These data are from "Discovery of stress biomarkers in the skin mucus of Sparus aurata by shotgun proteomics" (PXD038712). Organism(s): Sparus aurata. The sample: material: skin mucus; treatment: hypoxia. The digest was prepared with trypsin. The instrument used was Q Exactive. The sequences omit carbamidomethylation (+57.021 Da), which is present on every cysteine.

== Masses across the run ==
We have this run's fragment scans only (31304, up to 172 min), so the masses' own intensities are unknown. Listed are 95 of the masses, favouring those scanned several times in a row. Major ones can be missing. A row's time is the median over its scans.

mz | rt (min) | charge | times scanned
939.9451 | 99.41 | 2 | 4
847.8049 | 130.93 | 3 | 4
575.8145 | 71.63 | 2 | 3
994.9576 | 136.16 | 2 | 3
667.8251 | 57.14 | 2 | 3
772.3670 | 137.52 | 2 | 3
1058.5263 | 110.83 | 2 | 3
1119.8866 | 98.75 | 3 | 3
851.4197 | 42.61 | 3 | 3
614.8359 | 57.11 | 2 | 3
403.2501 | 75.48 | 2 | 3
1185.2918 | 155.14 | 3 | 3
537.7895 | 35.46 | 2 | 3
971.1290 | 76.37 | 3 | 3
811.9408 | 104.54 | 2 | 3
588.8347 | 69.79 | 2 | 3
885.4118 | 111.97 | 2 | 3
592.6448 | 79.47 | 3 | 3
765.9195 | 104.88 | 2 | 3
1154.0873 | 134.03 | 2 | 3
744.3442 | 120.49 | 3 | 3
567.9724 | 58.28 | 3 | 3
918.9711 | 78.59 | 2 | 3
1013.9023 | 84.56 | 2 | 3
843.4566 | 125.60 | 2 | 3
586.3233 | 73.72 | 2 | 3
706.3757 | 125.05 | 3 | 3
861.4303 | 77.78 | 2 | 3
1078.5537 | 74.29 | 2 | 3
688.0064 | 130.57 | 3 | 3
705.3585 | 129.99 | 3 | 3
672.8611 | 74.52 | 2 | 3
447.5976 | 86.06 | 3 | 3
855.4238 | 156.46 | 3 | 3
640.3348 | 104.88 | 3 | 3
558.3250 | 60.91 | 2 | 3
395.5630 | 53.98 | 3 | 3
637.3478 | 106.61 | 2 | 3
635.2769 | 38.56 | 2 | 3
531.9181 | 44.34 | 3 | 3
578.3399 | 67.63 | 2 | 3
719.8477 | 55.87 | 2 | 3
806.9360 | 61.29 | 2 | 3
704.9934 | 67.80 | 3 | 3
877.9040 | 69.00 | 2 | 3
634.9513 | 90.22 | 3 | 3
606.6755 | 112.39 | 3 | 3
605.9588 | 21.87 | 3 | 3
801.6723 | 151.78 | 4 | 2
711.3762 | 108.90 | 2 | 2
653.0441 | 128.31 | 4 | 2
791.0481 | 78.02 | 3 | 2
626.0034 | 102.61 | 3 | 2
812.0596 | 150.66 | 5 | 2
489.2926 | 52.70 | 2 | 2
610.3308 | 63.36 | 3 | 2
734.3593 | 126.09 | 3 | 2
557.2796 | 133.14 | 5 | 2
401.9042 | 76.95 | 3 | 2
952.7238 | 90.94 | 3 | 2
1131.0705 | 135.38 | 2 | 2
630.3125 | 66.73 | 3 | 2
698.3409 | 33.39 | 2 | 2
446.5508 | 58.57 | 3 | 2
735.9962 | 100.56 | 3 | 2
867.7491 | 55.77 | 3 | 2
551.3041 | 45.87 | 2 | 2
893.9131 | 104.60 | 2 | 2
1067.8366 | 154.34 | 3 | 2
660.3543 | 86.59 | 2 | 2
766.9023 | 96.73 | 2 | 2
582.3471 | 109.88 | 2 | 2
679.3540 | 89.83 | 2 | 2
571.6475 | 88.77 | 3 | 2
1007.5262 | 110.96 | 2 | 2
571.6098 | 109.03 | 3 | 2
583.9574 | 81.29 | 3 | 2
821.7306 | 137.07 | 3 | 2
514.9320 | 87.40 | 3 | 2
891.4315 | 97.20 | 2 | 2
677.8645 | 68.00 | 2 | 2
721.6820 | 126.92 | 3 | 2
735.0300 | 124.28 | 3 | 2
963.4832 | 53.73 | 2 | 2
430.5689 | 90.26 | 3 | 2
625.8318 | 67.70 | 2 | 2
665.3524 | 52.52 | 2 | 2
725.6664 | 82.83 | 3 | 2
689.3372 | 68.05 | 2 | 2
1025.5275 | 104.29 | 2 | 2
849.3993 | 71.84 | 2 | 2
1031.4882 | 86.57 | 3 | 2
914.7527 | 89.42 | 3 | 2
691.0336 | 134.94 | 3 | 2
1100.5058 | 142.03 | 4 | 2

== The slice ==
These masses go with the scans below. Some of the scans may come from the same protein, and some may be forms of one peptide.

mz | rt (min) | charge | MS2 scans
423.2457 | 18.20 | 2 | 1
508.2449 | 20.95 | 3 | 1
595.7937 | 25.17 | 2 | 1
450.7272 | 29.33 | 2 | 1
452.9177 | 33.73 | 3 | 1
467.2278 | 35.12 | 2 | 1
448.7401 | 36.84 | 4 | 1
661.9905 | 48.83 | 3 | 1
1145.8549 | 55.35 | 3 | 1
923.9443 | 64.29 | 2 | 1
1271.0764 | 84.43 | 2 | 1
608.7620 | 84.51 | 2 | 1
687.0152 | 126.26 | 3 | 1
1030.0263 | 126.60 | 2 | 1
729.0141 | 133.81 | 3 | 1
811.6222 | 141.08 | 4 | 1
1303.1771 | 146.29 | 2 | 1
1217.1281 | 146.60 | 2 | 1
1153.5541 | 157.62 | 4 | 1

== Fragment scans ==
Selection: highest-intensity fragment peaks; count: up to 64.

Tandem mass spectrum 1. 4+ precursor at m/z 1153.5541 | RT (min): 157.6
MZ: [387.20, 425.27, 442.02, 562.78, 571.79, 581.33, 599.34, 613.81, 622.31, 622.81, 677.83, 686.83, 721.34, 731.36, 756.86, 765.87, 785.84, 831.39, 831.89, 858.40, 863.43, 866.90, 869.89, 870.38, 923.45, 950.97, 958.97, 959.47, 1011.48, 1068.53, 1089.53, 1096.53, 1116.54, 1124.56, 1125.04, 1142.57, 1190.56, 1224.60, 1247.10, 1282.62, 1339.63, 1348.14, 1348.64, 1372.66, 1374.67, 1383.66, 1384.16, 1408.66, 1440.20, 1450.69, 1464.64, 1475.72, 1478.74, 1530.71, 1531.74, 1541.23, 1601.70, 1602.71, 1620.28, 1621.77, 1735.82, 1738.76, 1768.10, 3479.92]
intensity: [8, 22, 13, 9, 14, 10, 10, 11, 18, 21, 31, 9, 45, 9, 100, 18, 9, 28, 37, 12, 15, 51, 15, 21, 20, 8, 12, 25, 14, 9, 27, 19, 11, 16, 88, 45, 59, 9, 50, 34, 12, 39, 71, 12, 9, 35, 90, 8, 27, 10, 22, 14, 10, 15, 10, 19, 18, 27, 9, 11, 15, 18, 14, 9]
Assignments: no assignments
Sequences that fit: no reliable match

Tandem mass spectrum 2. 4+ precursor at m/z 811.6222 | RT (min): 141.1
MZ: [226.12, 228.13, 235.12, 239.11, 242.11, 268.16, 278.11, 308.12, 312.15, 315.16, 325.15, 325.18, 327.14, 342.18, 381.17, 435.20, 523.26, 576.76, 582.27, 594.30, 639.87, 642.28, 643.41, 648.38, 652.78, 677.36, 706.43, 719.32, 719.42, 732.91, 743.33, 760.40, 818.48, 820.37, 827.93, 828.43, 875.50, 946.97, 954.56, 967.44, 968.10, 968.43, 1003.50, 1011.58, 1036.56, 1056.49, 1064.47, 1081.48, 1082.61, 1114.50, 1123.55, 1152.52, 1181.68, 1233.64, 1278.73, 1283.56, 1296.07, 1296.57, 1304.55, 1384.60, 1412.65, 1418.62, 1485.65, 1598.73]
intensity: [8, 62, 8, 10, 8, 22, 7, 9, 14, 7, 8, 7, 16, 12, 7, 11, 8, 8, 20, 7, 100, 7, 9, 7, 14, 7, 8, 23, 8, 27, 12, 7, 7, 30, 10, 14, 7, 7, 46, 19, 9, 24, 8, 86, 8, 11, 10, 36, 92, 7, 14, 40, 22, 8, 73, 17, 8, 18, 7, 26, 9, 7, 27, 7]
Assignments: {"228.13": "b2", "312.15": "internal-PDV", "325.15": "b3-NH3", "325.18": "internal-INP", "342.18": "b3", "435.20": "y3", "576.76": "y9++", "582.27": "y4", "642.28": "y10++", "719.32": "y5", "743.33": "y12++", "820.37": "y6", "967.44": "y7", "968.10": "y24+++", "968.43": "y24+++ M+1", "1081.48": "y8", "1114.50": "y18++", "1152.52": "y9", "1283.56": "y10", "1296.07": "y21++", "1296.57": "y21++ M+1", "1384.60": "y11", "1485.65": "y12", "1598.73": "y13"}
Sequences that fit: {"NINPDVSFETHNYNITTMANFTHFMER": "99%"}
Source protein: Ubiquitin-like modifier-activating enzyme 5 (UBA5, A0A671VZY5)

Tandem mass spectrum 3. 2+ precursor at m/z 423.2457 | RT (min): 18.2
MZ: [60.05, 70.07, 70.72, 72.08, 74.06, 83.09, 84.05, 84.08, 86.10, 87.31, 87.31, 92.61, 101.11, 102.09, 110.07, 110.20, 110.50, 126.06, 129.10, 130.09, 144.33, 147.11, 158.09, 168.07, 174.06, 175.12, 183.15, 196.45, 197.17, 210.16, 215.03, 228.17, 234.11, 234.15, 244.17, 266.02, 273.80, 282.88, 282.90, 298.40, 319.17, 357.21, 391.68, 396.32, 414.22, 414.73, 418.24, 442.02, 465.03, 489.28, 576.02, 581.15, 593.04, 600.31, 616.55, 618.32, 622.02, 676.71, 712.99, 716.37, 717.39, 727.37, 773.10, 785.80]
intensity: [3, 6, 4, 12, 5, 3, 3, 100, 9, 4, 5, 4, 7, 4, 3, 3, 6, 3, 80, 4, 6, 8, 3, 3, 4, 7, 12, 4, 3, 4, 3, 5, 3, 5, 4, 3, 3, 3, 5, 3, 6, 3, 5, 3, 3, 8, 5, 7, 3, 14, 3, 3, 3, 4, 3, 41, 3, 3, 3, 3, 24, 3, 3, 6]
Assignments: {"60.05": "imm S", "72.08": "imm V", "84.05": "imm E-H2O", "84.08": "imm K-NH3", "101.11": "a1", "158.09": "y1-NH3", "175.12": "y1", "210.16": "b2-H2O", "228.17": "b2", "319.17": "y3", "357.21": "b3", "414.73": "precursor-NH3++", "418.24": "y4", "489.28": "y5", "600.31": "y6-H2O", "618.32": "y6", "717.39": "y7"}
Sequences that fit: {"KVEAVGSR": "99%"}
Source protein: Peptidyl-prolyl cis-trans isomerase (LOC115592637, A0A671YP63)

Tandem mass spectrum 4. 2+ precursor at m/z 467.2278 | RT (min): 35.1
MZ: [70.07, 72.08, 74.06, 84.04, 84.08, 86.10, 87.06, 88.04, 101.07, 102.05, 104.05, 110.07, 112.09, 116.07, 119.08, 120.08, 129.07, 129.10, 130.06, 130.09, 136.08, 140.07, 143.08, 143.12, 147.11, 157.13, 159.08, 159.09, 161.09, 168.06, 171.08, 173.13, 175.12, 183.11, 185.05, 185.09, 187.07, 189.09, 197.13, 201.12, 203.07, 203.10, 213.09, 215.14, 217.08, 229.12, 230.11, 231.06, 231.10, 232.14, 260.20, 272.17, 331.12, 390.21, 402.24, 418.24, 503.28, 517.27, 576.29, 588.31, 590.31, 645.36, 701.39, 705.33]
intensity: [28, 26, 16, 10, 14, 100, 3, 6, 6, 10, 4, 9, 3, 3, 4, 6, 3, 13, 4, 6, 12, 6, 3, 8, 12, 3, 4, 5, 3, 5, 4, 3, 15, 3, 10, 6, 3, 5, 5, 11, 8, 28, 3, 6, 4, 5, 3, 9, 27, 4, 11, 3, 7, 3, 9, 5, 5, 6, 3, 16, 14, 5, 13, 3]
Assignments: {"84.08": "imm K-NH3", "86.10": "imm L/I", "88.04": "a1", "129.10": "y1-H2O", "130.09": "y1-NH3", "147.11": "y1", "203.07": "a2", "231.06": "b2", "260.20": "y2", "331.12": "internal-SGAD", "503.28": "y5", "590.31": "y6"}
Sequences that fit: {"DDLSGADIK": "75%", "LDEWTNR": "15%"}
Apparently also in the isolation window: TEIADLNR [z=2] - y1 175.12, b2 231.10, y3 402.24, y4 517.27, y5 588.31, y6 701.39

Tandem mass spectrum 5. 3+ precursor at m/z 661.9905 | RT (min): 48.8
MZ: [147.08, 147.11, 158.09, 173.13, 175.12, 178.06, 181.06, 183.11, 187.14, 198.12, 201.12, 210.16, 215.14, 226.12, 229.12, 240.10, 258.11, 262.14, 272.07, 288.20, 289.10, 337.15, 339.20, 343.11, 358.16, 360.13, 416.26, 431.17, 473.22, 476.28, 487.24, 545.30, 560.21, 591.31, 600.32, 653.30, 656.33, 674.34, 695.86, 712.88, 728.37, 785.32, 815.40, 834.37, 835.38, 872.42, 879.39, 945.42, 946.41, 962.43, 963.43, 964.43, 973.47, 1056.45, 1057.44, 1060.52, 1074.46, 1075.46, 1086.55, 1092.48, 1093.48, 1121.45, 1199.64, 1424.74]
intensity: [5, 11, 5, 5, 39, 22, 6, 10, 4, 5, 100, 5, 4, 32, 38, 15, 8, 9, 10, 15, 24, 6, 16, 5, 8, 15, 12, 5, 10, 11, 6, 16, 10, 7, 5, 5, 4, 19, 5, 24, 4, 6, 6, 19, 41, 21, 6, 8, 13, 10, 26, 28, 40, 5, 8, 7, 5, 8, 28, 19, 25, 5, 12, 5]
Assignments: {"158.09": "y1-NH3", "175.12": "y1", "272.07": "b2-NH3", "288.20": "y2", "289.10": "b2", "339.20": "internal-PQI", "343.11": "b3-NH3", "360.13": "b3", "431.17": "b4", "476.28": "y4", "487.24": "y9++", "560.21": "b5", "591.31": "y5", "600.32": "y11++", "712.88": "y13++", "728.37": "y6", "785.32": "b7", "815.40": "y7", "872.42": "y8", "973.47": "y9", "1086.55": "y10", "1199.64": "y11", "1424.74": "y13"}
Sequences that fit: {"CQAAEPQIITGSHDSTIR": "99%"}
Source protein: Pleiotropic regulator 1 (PLRG1, A0A671XIP9)

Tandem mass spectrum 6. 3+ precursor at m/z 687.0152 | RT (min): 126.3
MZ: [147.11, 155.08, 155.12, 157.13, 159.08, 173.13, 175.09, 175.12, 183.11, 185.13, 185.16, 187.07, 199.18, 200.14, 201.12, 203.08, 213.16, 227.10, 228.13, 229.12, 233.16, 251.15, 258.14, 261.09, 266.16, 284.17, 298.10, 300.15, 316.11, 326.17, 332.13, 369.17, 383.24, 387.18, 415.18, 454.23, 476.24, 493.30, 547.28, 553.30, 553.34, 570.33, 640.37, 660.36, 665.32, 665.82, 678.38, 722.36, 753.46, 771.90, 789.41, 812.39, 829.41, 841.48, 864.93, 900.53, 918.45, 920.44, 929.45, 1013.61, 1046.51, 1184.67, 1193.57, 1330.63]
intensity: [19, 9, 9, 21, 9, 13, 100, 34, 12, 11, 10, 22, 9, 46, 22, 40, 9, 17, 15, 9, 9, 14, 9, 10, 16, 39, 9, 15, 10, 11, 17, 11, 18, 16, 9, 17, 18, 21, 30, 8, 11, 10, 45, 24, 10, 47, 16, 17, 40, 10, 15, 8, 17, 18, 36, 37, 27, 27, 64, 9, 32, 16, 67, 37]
Assignments: {"147.11": "y1", "159.08": "a2", "187.07": "b2", "258.14": "internal-LSG", "266.16": "y2-H2O", "284.17": "y2", "300.15": "b3", "369.17": "b4-H2O", "383.24": "y3", "387.18": "b4", "553.34": "y5", "640.37": "y6", "753.46": "y7", "900.53": "y8", "1013.61": "y9", "1184.67": "y11"}
Sequences that fit: {"ADLSGMNGEGNLFLSAVVHK": "99%"}
Source protein: Leukocyte elastase inhibitor (SERPINB1, A0A671VW89)
Apparently also in the isolation window: AMEADVLHFQEELATAER [z=3] - y1 175.12, b2 203.08, b3 332.13, y4 476.24, y5 547.28, y6 660.36, y7 789.41, y8 918.45, y9 1046.51, y10 1193.57, y11 1330.63

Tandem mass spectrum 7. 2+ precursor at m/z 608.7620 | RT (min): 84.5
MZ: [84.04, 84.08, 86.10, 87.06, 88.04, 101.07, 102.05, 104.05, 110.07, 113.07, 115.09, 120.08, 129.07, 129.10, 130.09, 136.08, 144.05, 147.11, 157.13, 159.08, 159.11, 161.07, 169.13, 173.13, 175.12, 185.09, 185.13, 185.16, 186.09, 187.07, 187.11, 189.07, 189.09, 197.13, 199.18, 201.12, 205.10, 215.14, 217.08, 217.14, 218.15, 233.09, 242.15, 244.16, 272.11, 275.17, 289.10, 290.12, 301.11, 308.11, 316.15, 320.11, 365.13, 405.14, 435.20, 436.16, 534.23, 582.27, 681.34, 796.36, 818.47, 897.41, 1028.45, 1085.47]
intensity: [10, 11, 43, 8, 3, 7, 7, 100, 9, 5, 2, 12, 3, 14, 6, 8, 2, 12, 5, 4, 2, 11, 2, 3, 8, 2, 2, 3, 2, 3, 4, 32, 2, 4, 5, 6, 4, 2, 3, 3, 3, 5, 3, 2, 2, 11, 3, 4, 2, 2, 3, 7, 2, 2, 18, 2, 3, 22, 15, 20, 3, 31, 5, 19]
Assignments: {"84.08": "imm K-NH3", "88.04": "imm D", "101.07": "internal-GA-CO", "104.05": "imm M", "120.08": "imm F", "129.07": "internal-GA", "129.10": "y1-H2O", "130.09": "y1-NH3", "147.11": "y1", "161.07": "a2", "189.07": "b2", "189.09": "internal-TD-CO", "201.12": "y2-NH3", "205.10": "internal-MT-CO", "217.08": "internal-TD", "218.15": "y2", "233.09": "internal-MT", "272.11": "internal-GMT-H2O", "275.17": "y3", "289.10": "internal-CGA", "290.12": "internal-GMT", "308.11": "internal-FC", "316.15": "internal-TDV", "320.11": "b3", "365.13": "internal-FCG", "405.14": "internal-GMTD", "435.20": "y4", "436.16": "internal-FCGA", "534.23": "y10-H2O++", "582.27": "y5", "681.34": "y6", "796.36": "y7", "897.41": "y8", "1028.45": "y9", "1085.47": "y10"}
Sequences that fit: {"MGMTDVFCGAK": "99%"}
Source protein: Leukocyte elastase inhibitor (SERPINB1, A0A671VW89)

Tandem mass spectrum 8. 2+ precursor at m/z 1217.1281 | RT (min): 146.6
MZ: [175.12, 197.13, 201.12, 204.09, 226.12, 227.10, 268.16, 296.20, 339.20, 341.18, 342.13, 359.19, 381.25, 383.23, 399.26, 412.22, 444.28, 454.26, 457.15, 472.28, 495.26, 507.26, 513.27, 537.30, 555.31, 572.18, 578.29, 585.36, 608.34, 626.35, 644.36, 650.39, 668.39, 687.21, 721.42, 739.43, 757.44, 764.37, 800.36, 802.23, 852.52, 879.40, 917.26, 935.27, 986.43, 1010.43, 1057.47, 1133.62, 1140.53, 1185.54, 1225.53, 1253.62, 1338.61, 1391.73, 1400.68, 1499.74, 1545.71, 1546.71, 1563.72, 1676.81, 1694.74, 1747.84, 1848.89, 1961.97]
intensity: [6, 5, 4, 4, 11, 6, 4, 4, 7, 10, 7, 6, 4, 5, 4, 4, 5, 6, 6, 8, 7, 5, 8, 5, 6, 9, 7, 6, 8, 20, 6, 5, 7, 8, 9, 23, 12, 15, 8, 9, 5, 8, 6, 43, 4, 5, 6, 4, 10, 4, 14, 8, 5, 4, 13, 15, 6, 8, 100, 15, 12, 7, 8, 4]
Assignments: {"201.12": "internal-SI", "226.12": "internal-PQ", "339.20": "internal-IPQ", "341.18": "b4-H2O", "359.19": "b4", "383.23": "internal-TAIP", "399.26": "internal-LLTA", "444.28": "a5", "454.26": "b5-H2O", "472.28": "b5", "507.26": "y4", "578.29": "y5", "585.36": "b6", "668.39": "b7-H2O", "739.43": "b8-H2O", "757.44": "b8", "764.37": "y6", "852.52": "b9-H2O", "879.40": "y7", "1010.43": "y8", "1225.53": "y10", "1338.61": "y11", "1545.71": "y13-H2O", "1546.71": "y13-H2O M+1", "1563.72": "y13", "1676.81": "y14", "1747.84": "y15", "1848.89": "y16", "1961.97": "y17"}
Sequences that fit: {"ASSILLTAIPQISQMDWAQTMK": "99%"}
Source protein: S-methyl-5'-thioadenosine phosphorylase (MTAP, A0A671X393)

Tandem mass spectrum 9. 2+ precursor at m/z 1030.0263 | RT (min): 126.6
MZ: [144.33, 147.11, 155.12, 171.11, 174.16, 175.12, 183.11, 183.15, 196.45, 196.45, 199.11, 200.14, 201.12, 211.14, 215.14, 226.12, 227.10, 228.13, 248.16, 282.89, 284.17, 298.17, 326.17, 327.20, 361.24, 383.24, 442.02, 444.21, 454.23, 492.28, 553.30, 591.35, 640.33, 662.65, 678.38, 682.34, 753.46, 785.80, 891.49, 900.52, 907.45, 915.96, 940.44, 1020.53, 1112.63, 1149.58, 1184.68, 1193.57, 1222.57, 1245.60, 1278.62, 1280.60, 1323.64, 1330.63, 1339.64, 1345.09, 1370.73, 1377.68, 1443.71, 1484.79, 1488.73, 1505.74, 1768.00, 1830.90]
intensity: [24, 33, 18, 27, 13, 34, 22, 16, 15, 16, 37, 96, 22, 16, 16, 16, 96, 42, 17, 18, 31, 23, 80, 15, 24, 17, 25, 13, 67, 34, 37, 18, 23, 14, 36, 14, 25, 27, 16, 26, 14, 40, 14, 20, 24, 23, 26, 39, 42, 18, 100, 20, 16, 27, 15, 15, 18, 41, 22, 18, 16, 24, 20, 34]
The same neutral mass as scan 6, at another charge and at about the same time. The peaks in common include scan 6's y1, y2, y3, y7, y8 and y11.
Assignments: {"147.11": "y1", "284.17": "y2", "383.24": "y3", "444.21": "b5", "753.46": "y7", "900.52": "y8", "1184.68": "y11", "1370.73": "y13", "1484.79": "y14"}
Sequences that fit: {"ADLSGMNGEGNLFLSAVVHK": "90%"}
Source protein: Leukocyte elastase inhibitor (SERPINB1, A0A671VW89)

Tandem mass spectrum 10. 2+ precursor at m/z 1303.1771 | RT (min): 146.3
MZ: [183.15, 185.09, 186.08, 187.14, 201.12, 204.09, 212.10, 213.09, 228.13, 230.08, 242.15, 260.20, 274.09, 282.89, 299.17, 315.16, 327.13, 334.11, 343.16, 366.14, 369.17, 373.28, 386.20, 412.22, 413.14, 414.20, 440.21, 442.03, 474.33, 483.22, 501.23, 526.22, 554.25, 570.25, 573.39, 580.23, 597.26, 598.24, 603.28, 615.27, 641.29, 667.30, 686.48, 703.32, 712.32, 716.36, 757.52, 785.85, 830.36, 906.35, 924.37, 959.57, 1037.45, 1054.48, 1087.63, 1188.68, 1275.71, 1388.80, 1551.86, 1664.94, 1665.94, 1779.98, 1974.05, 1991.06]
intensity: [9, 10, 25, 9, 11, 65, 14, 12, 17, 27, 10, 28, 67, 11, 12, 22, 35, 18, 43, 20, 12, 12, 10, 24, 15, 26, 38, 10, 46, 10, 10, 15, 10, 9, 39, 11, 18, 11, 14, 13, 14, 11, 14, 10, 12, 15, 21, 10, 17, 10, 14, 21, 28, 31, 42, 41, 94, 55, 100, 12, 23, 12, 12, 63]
Assignments: {"185.09": "internal-PD-CO", "201.12": "internal-LS", "212.10": "internal-NP", "213.09": "internal-PD", "228.13": "internal-NI", "230.08": "b3", "242.15": "internal-GIA", "260.20": "y2", "299.17": "internal-GGIA", "315.16": "a4", "327.13": "internal-NPD", "343.16": "b4", "373.28": "y3", "386.20": "a5", "414.20": "b5", "440.21": "internal-PDNI", "474.33": "y4", "483.22": "b6-H2O", "501.23": "b6", "573.39": "y5", "597.26": "b7-H2O", "598.24": "b7-NH3", "603.28": "internal-PDNIY", "615.27": "b7", "686.48": "y6", "712.32": "b8", "716.36": "internal-PDNIYL", "757.52": "y7", "924.37": "b10-NH3", "959.57": "y9", "1037.45": "b11-NH3", "1054.48": "b11", "1087.63": "y11", "1188.68": "y12", "1275.71": "y13", "1388.80": "y14", "1551.86": "y15", "1664.94": "y16", "1665.94": "y16 M+1", "1974.05": "y19-NH3", "1991.06": "y19"}
Sequences that fit: {"DGGIASNPDNIYLSTGASDAIVTILK": "99%"}
Source protein: alanine transaminase (B6A7X7)

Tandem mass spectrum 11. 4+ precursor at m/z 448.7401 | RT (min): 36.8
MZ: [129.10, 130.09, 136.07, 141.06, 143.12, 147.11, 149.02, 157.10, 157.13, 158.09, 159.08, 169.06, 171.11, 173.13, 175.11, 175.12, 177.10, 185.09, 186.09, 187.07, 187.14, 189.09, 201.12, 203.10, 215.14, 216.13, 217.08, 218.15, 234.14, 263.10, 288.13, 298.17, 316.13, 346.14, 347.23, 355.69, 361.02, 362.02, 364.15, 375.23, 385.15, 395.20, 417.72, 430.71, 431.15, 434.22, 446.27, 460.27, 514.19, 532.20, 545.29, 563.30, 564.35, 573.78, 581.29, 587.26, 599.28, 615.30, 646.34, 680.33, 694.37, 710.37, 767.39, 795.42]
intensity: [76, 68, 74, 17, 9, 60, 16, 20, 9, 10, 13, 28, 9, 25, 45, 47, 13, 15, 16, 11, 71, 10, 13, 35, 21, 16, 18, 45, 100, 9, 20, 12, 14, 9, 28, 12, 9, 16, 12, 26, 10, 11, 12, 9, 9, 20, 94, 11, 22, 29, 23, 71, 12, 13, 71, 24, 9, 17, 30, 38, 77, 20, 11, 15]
Assignments: {"158.09": "a2", "169.06": "b2-NH3", "175.12": "y1", "186.09": "b2", "375.23": "y3", "446.27": "y4", "573.78": "b11++", "615.30": "b12-H2O++", "795.42": "y15-NH3++"}
Sequences that fit: {"ANVHTLTGHTNTVATVR": "90%"}
Source protein: Pleiotropic regulator 1 (PLRG1, A0A671XIP9)
Apparently also in the isolation window: EGFDTISK [z=2] - y1 147.11, b2 187.07, y2 234.14, y3 347.23, y5 563.30, y6 710.37, y7 767.39

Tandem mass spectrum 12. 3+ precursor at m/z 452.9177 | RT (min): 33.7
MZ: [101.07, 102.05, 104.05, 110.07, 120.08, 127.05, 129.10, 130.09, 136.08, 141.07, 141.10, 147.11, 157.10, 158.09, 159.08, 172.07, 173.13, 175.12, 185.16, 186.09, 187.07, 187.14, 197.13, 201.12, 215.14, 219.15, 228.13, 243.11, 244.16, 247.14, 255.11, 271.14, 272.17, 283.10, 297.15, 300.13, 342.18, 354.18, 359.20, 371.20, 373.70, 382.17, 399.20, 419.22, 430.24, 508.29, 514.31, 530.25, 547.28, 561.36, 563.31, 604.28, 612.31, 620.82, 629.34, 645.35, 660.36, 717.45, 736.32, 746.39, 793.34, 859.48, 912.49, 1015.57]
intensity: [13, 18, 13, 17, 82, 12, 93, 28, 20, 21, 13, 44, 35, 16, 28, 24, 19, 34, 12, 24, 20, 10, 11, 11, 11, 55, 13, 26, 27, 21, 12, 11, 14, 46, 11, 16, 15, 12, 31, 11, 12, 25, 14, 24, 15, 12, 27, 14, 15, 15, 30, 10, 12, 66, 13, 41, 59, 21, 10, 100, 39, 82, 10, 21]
Assignments: {"104.05": "imm M", "129.10": "a2", "130.09": "y1-NH3", "147.11": "y1", "157.10": "b2", "158.09": "internal-NA-CO", "172.07": "internal-GN", "186.09": "internal-NA", "187.14": "internal-IT-CO", "197.13": "internal-IT-H2O", "215.14": "internal-IT", "228.13": "internal-AGV", "243.11": "internal-GNA", "244.16": "y2", "271.14": "b3", "300.13": "internal-GNAG", "342.18": "b4", "371.20": "a5", "373.70": "y6++", "382.17": "b5-NH3", "399.20": "b5", "430.24": "y7++", "508.29": "y9++", "514.31": "y4", "620.82": "y12-NH3++", "629.34": "y12++", "645.35": "y5", "746.39": "y6", "859.48": "y7", "1015.57": "y9"}
Sequences that fit: {"VGNAGVITMNRPK": "99%"}
Source protein: 3-hydroxyisobutyryl-CoA hydrolase (HIBCH, A0A671U7J7)

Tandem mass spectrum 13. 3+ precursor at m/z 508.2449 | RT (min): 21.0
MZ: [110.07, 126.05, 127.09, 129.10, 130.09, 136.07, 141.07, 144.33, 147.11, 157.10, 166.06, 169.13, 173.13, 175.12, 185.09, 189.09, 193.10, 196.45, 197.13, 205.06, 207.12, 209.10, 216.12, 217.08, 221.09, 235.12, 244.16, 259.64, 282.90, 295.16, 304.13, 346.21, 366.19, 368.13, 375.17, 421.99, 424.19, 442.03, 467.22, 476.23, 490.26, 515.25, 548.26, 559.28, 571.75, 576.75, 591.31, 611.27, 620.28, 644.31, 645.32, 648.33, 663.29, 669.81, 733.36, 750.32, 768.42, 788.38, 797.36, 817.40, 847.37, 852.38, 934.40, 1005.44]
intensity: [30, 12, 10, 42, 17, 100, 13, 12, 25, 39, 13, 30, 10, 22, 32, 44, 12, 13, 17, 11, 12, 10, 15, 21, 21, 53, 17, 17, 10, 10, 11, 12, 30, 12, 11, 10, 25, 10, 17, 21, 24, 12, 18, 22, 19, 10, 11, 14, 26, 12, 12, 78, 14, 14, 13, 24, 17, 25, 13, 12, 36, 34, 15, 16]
Assignments: {"110.07": "imm H", "129.10": "y1-H2O", "130.09": "y1-NH3", "147.11": "y1", "157.10": "a2", "185.09": "b2", "259.64": "b5++", "295.16": "b6++", "346.21": "y3", "424.19": "y8++", "548.26": "y5", "571.75": "y11++", "611.27": "y12-H2O++", "620.28": "y12++", "663.29": "y6", "669.81": "y13++", "750.32": "y7", "847.37": "y8", "934.40": "y9", "1005.44": "y10"}
Sequences that fit: {"SPVPHASPSDSDQAK": "99%"}
Source protein: MICAL-like 1a (micall1a, A0A671XRK6)
Apparently also in the isolation window: YGM(+15.99)GTSVER [z=2] - y1 175.12, b2 221.09, b3 368.13, y4 490.26, y5 591.31, y6 648.33, y8 852.38

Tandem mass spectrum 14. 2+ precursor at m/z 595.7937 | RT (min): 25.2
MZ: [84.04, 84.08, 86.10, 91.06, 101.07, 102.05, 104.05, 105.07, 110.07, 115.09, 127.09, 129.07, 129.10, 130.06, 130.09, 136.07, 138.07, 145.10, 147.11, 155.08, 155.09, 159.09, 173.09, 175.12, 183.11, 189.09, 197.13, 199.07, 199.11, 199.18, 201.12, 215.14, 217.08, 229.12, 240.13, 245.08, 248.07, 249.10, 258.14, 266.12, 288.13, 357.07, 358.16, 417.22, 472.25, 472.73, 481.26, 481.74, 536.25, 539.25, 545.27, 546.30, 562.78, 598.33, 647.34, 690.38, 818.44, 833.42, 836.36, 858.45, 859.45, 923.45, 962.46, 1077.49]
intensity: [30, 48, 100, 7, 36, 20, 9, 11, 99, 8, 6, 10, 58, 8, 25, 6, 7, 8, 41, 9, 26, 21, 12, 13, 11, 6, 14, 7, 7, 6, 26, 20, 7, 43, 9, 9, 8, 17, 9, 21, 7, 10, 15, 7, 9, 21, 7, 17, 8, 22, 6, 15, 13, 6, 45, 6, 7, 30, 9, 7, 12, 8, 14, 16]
Assignments: {"84.04": "imm E-H2O", "84.08": "imm K-NH3", "86.10": "imm L/I", "102.05": "imm E", "129.10": "y1-H2O", "130.09": "y1-NH3", "147.11": "y1", "159.09": "imm W", "201.12": "a2", "217.08": "internal-DE-CO", "229.12": "b2", "245.08": "internal-DE", "258.14": "y2-H2O", "288.13": "internal-WT", "358.16": "b3", "417.22": "y6++", "472.73": "y7-H2O++", "481.74": "y7++", "539.25": "y8++", "546.30": "y4", "647.34": "y5", "833.42": "y6", "962.46": "y7", "1077.49": "y8"}
Sequences that fit: {"LDEWTNREK": "99%"}
Source protein: Leukocyte elastase inhibitor (SERPINB1, A0A671VW89)

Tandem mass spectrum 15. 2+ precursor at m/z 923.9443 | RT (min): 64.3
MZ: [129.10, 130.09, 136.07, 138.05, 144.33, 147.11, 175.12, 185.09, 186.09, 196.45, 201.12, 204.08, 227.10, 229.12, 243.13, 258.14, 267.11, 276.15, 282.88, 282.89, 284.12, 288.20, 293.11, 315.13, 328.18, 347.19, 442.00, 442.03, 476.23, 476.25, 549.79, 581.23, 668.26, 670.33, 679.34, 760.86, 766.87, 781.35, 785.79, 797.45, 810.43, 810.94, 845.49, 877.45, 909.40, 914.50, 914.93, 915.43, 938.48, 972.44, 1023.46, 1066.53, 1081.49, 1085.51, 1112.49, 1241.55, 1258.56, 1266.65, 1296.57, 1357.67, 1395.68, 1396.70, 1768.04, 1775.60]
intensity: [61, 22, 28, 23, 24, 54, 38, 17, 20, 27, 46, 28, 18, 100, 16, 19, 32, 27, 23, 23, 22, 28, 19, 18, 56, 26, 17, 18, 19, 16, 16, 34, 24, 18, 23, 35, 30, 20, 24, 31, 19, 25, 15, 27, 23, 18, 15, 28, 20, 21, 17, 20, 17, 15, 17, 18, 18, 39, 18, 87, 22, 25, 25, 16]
Assignments: {"129.10": "y1-H2O", "130.09": "y1-NH3", "147.11": "y1", "186.09": "b2", "258.14": "y2-H2O", "276.15": "y2", "315.13": "b3", "347.19": "y3", "476.23": "y4", "581.23": "b5", "668.26": "b6", "766.87": "y13++", "781.35": "b7", "909.40": "b8", "914.93": "precursor-H2O++", "915.43": "precursor-NH3++", "938.48": "y8", "1066.53": "y9", "1258.56": "b11", "1266.65": "y11", "1395.68": "y12"}
Sequences that fit: {"NAEHESLQTTFIEAEK": "99%"}
Source protein: Huntingtin-interacting protein 1-related protein (HIP1R, A0A671UVC0)

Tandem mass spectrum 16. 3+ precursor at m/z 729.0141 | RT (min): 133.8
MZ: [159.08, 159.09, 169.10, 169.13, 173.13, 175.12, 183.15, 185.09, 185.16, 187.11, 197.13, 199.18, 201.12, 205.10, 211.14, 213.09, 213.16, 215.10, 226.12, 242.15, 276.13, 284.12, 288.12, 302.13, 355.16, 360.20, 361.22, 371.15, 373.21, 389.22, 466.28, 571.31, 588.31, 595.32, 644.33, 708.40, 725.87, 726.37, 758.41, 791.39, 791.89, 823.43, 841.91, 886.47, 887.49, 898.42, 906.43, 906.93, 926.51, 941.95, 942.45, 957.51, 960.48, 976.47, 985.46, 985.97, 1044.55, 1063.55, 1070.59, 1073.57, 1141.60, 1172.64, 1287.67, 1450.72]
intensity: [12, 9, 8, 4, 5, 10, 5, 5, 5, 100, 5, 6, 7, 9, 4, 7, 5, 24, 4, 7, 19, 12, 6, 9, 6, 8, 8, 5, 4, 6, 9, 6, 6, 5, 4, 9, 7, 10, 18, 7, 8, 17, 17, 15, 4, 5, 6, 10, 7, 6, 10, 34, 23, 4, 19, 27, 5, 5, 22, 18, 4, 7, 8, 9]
Assignments: no assignments
Sequences that fit: unidentified

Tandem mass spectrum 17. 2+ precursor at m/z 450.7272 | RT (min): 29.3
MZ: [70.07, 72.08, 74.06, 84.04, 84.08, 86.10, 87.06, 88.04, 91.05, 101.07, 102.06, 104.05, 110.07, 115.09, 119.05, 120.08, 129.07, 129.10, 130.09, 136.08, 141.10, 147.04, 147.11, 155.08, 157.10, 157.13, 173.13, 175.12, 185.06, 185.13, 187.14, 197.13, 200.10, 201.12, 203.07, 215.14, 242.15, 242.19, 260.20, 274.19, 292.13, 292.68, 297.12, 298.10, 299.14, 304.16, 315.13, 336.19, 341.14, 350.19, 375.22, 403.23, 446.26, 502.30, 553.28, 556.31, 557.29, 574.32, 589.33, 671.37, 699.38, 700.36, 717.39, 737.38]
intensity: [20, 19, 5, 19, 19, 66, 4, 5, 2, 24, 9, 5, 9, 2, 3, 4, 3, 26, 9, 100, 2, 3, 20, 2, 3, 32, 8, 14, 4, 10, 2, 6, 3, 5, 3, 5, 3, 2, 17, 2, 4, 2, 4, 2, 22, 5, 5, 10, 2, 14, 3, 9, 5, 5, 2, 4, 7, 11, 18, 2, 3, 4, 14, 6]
Assignments: {"84.04": "imm Q-NH3", "84.08": "imm K-NH3", "86.10": "imm L/I", "88.04": "imm D", "101.07": "imm Q", "129.10": "y1-H2O", "130.09": "y1-NH3", "136.08": "imm Y", "147.11": "y1", "200.10": "internal-QA", "242.19": "y2-H2O", "260.20": "y2", "292.13": "internal-YQ", "299.14": "a2", "315.13": "internal-QAD", "375.22": "y3", "446.26": "y4", "556.31": "y5-H2O", "557.29": "y5-NH3", "574.32": "y5", "737.38": "y6"}
Sequences that fit: {"YYQADLK": "99%"}
Source protein: Leukocyte elastase inhibitor (SERPINB1, A0A671VW89)
Apparently also in the isolation window: ALQSVVER [z=2] - y1 175.12, b2 185.13, y2 304.16, y3 403.23, y4 502.30, y5 589.33, y6 717.39

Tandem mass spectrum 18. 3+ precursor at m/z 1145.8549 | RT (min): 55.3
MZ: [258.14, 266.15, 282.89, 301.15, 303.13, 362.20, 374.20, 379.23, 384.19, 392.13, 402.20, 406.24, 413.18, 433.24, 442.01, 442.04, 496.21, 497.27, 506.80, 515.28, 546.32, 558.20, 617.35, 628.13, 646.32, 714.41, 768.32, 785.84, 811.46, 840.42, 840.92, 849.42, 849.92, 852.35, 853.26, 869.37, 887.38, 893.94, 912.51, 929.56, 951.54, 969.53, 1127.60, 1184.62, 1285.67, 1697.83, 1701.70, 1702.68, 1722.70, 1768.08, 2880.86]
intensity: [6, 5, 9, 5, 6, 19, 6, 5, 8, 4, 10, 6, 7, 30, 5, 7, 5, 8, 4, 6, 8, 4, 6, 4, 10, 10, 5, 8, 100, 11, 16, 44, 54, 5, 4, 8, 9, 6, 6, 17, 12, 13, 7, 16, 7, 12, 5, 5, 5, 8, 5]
Assignments: no assignments
Sequences that fit: none found

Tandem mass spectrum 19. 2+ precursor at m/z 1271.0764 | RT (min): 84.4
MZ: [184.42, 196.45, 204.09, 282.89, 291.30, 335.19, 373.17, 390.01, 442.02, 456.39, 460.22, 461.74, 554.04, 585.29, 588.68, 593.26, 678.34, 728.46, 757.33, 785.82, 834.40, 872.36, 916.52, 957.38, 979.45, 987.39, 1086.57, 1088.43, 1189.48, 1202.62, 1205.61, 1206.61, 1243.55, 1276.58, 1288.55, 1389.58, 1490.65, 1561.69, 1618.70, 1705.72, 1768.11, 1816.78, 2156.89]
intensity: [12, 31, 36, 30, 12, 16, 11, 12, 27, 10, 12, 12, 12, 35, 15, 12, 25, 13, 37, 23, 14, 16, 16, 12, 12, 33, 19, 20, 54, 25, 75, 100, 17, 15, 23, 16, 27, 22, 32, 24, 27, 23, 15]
Assignments: no assignments
Sequences that fit: not identified

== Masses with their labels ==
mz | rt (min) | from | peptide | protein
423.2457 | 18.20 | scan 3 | KVEAVGSR | Peptidyl-prolyl cis-trans isomerase (A0A671YP63)
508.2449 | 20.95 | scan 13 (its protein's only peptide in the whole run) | SPVPHASPSDSDQAK | micall1a (rests on one peptide)
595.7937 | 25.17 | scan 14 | LDEWTNREK | SERPINB1
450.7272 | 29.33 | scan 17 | YYQADLK | SERPINB1
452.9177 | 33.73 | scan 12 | VGNAGVITMNRPK | HIBCH
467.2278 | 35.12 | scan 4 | DDLSGADIK (uncertain) | -
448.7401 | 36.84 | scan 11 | ANVHTLTGHTNTVATVR | PLRG1
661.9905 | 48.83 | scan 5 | CQAAEPQIITGSHDSTIR | PLRG1
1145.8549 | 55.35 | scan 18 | not assigned | -
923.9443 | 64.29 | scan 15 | NAEHESLQTTFIEAEK | HIP1R
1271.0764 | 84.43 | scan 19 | not assigned | -
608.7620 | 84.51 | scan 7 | MGMTDVFCGAK | SERPINB1
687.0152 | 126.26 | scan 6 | ADLSGMNGEGNLFLSAVVHK | SERPINB1
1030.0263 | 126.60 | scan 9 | ADLSGMNGEGNLFLSAVVHK | SERPINB1
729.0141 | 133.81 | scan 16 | not assigned | -
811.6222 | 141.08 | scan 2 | NINPDVSFETHNYNITTMANFTHFMER | UBA5
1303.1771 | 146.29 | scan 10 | DGGIASNPDNIYLSTGASDAIVTILK | alanine transaminase (B6A7X7)
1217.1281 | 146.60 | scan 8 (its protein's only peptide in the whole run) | ASSILLTAIPQISQMDWAQTMK | MTAP (rests on one peptide)
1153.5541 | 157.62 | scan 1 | not assigned | -

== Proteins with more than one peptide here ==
- Scans 5 and 11: 2 peptides of Pleiotropic regulator 1 (PLRG1, A0A671XIP9). These scans cover residues 317-351 of its 510 residues.
- Scans 6, 7, 9, 14 and 17: 4 peptides of Leukocyte elastase inhibitor (SERPINB1, A0A671VW89). These scans cover residues 168-174, 312-320 and 349-379 of its 437 residues.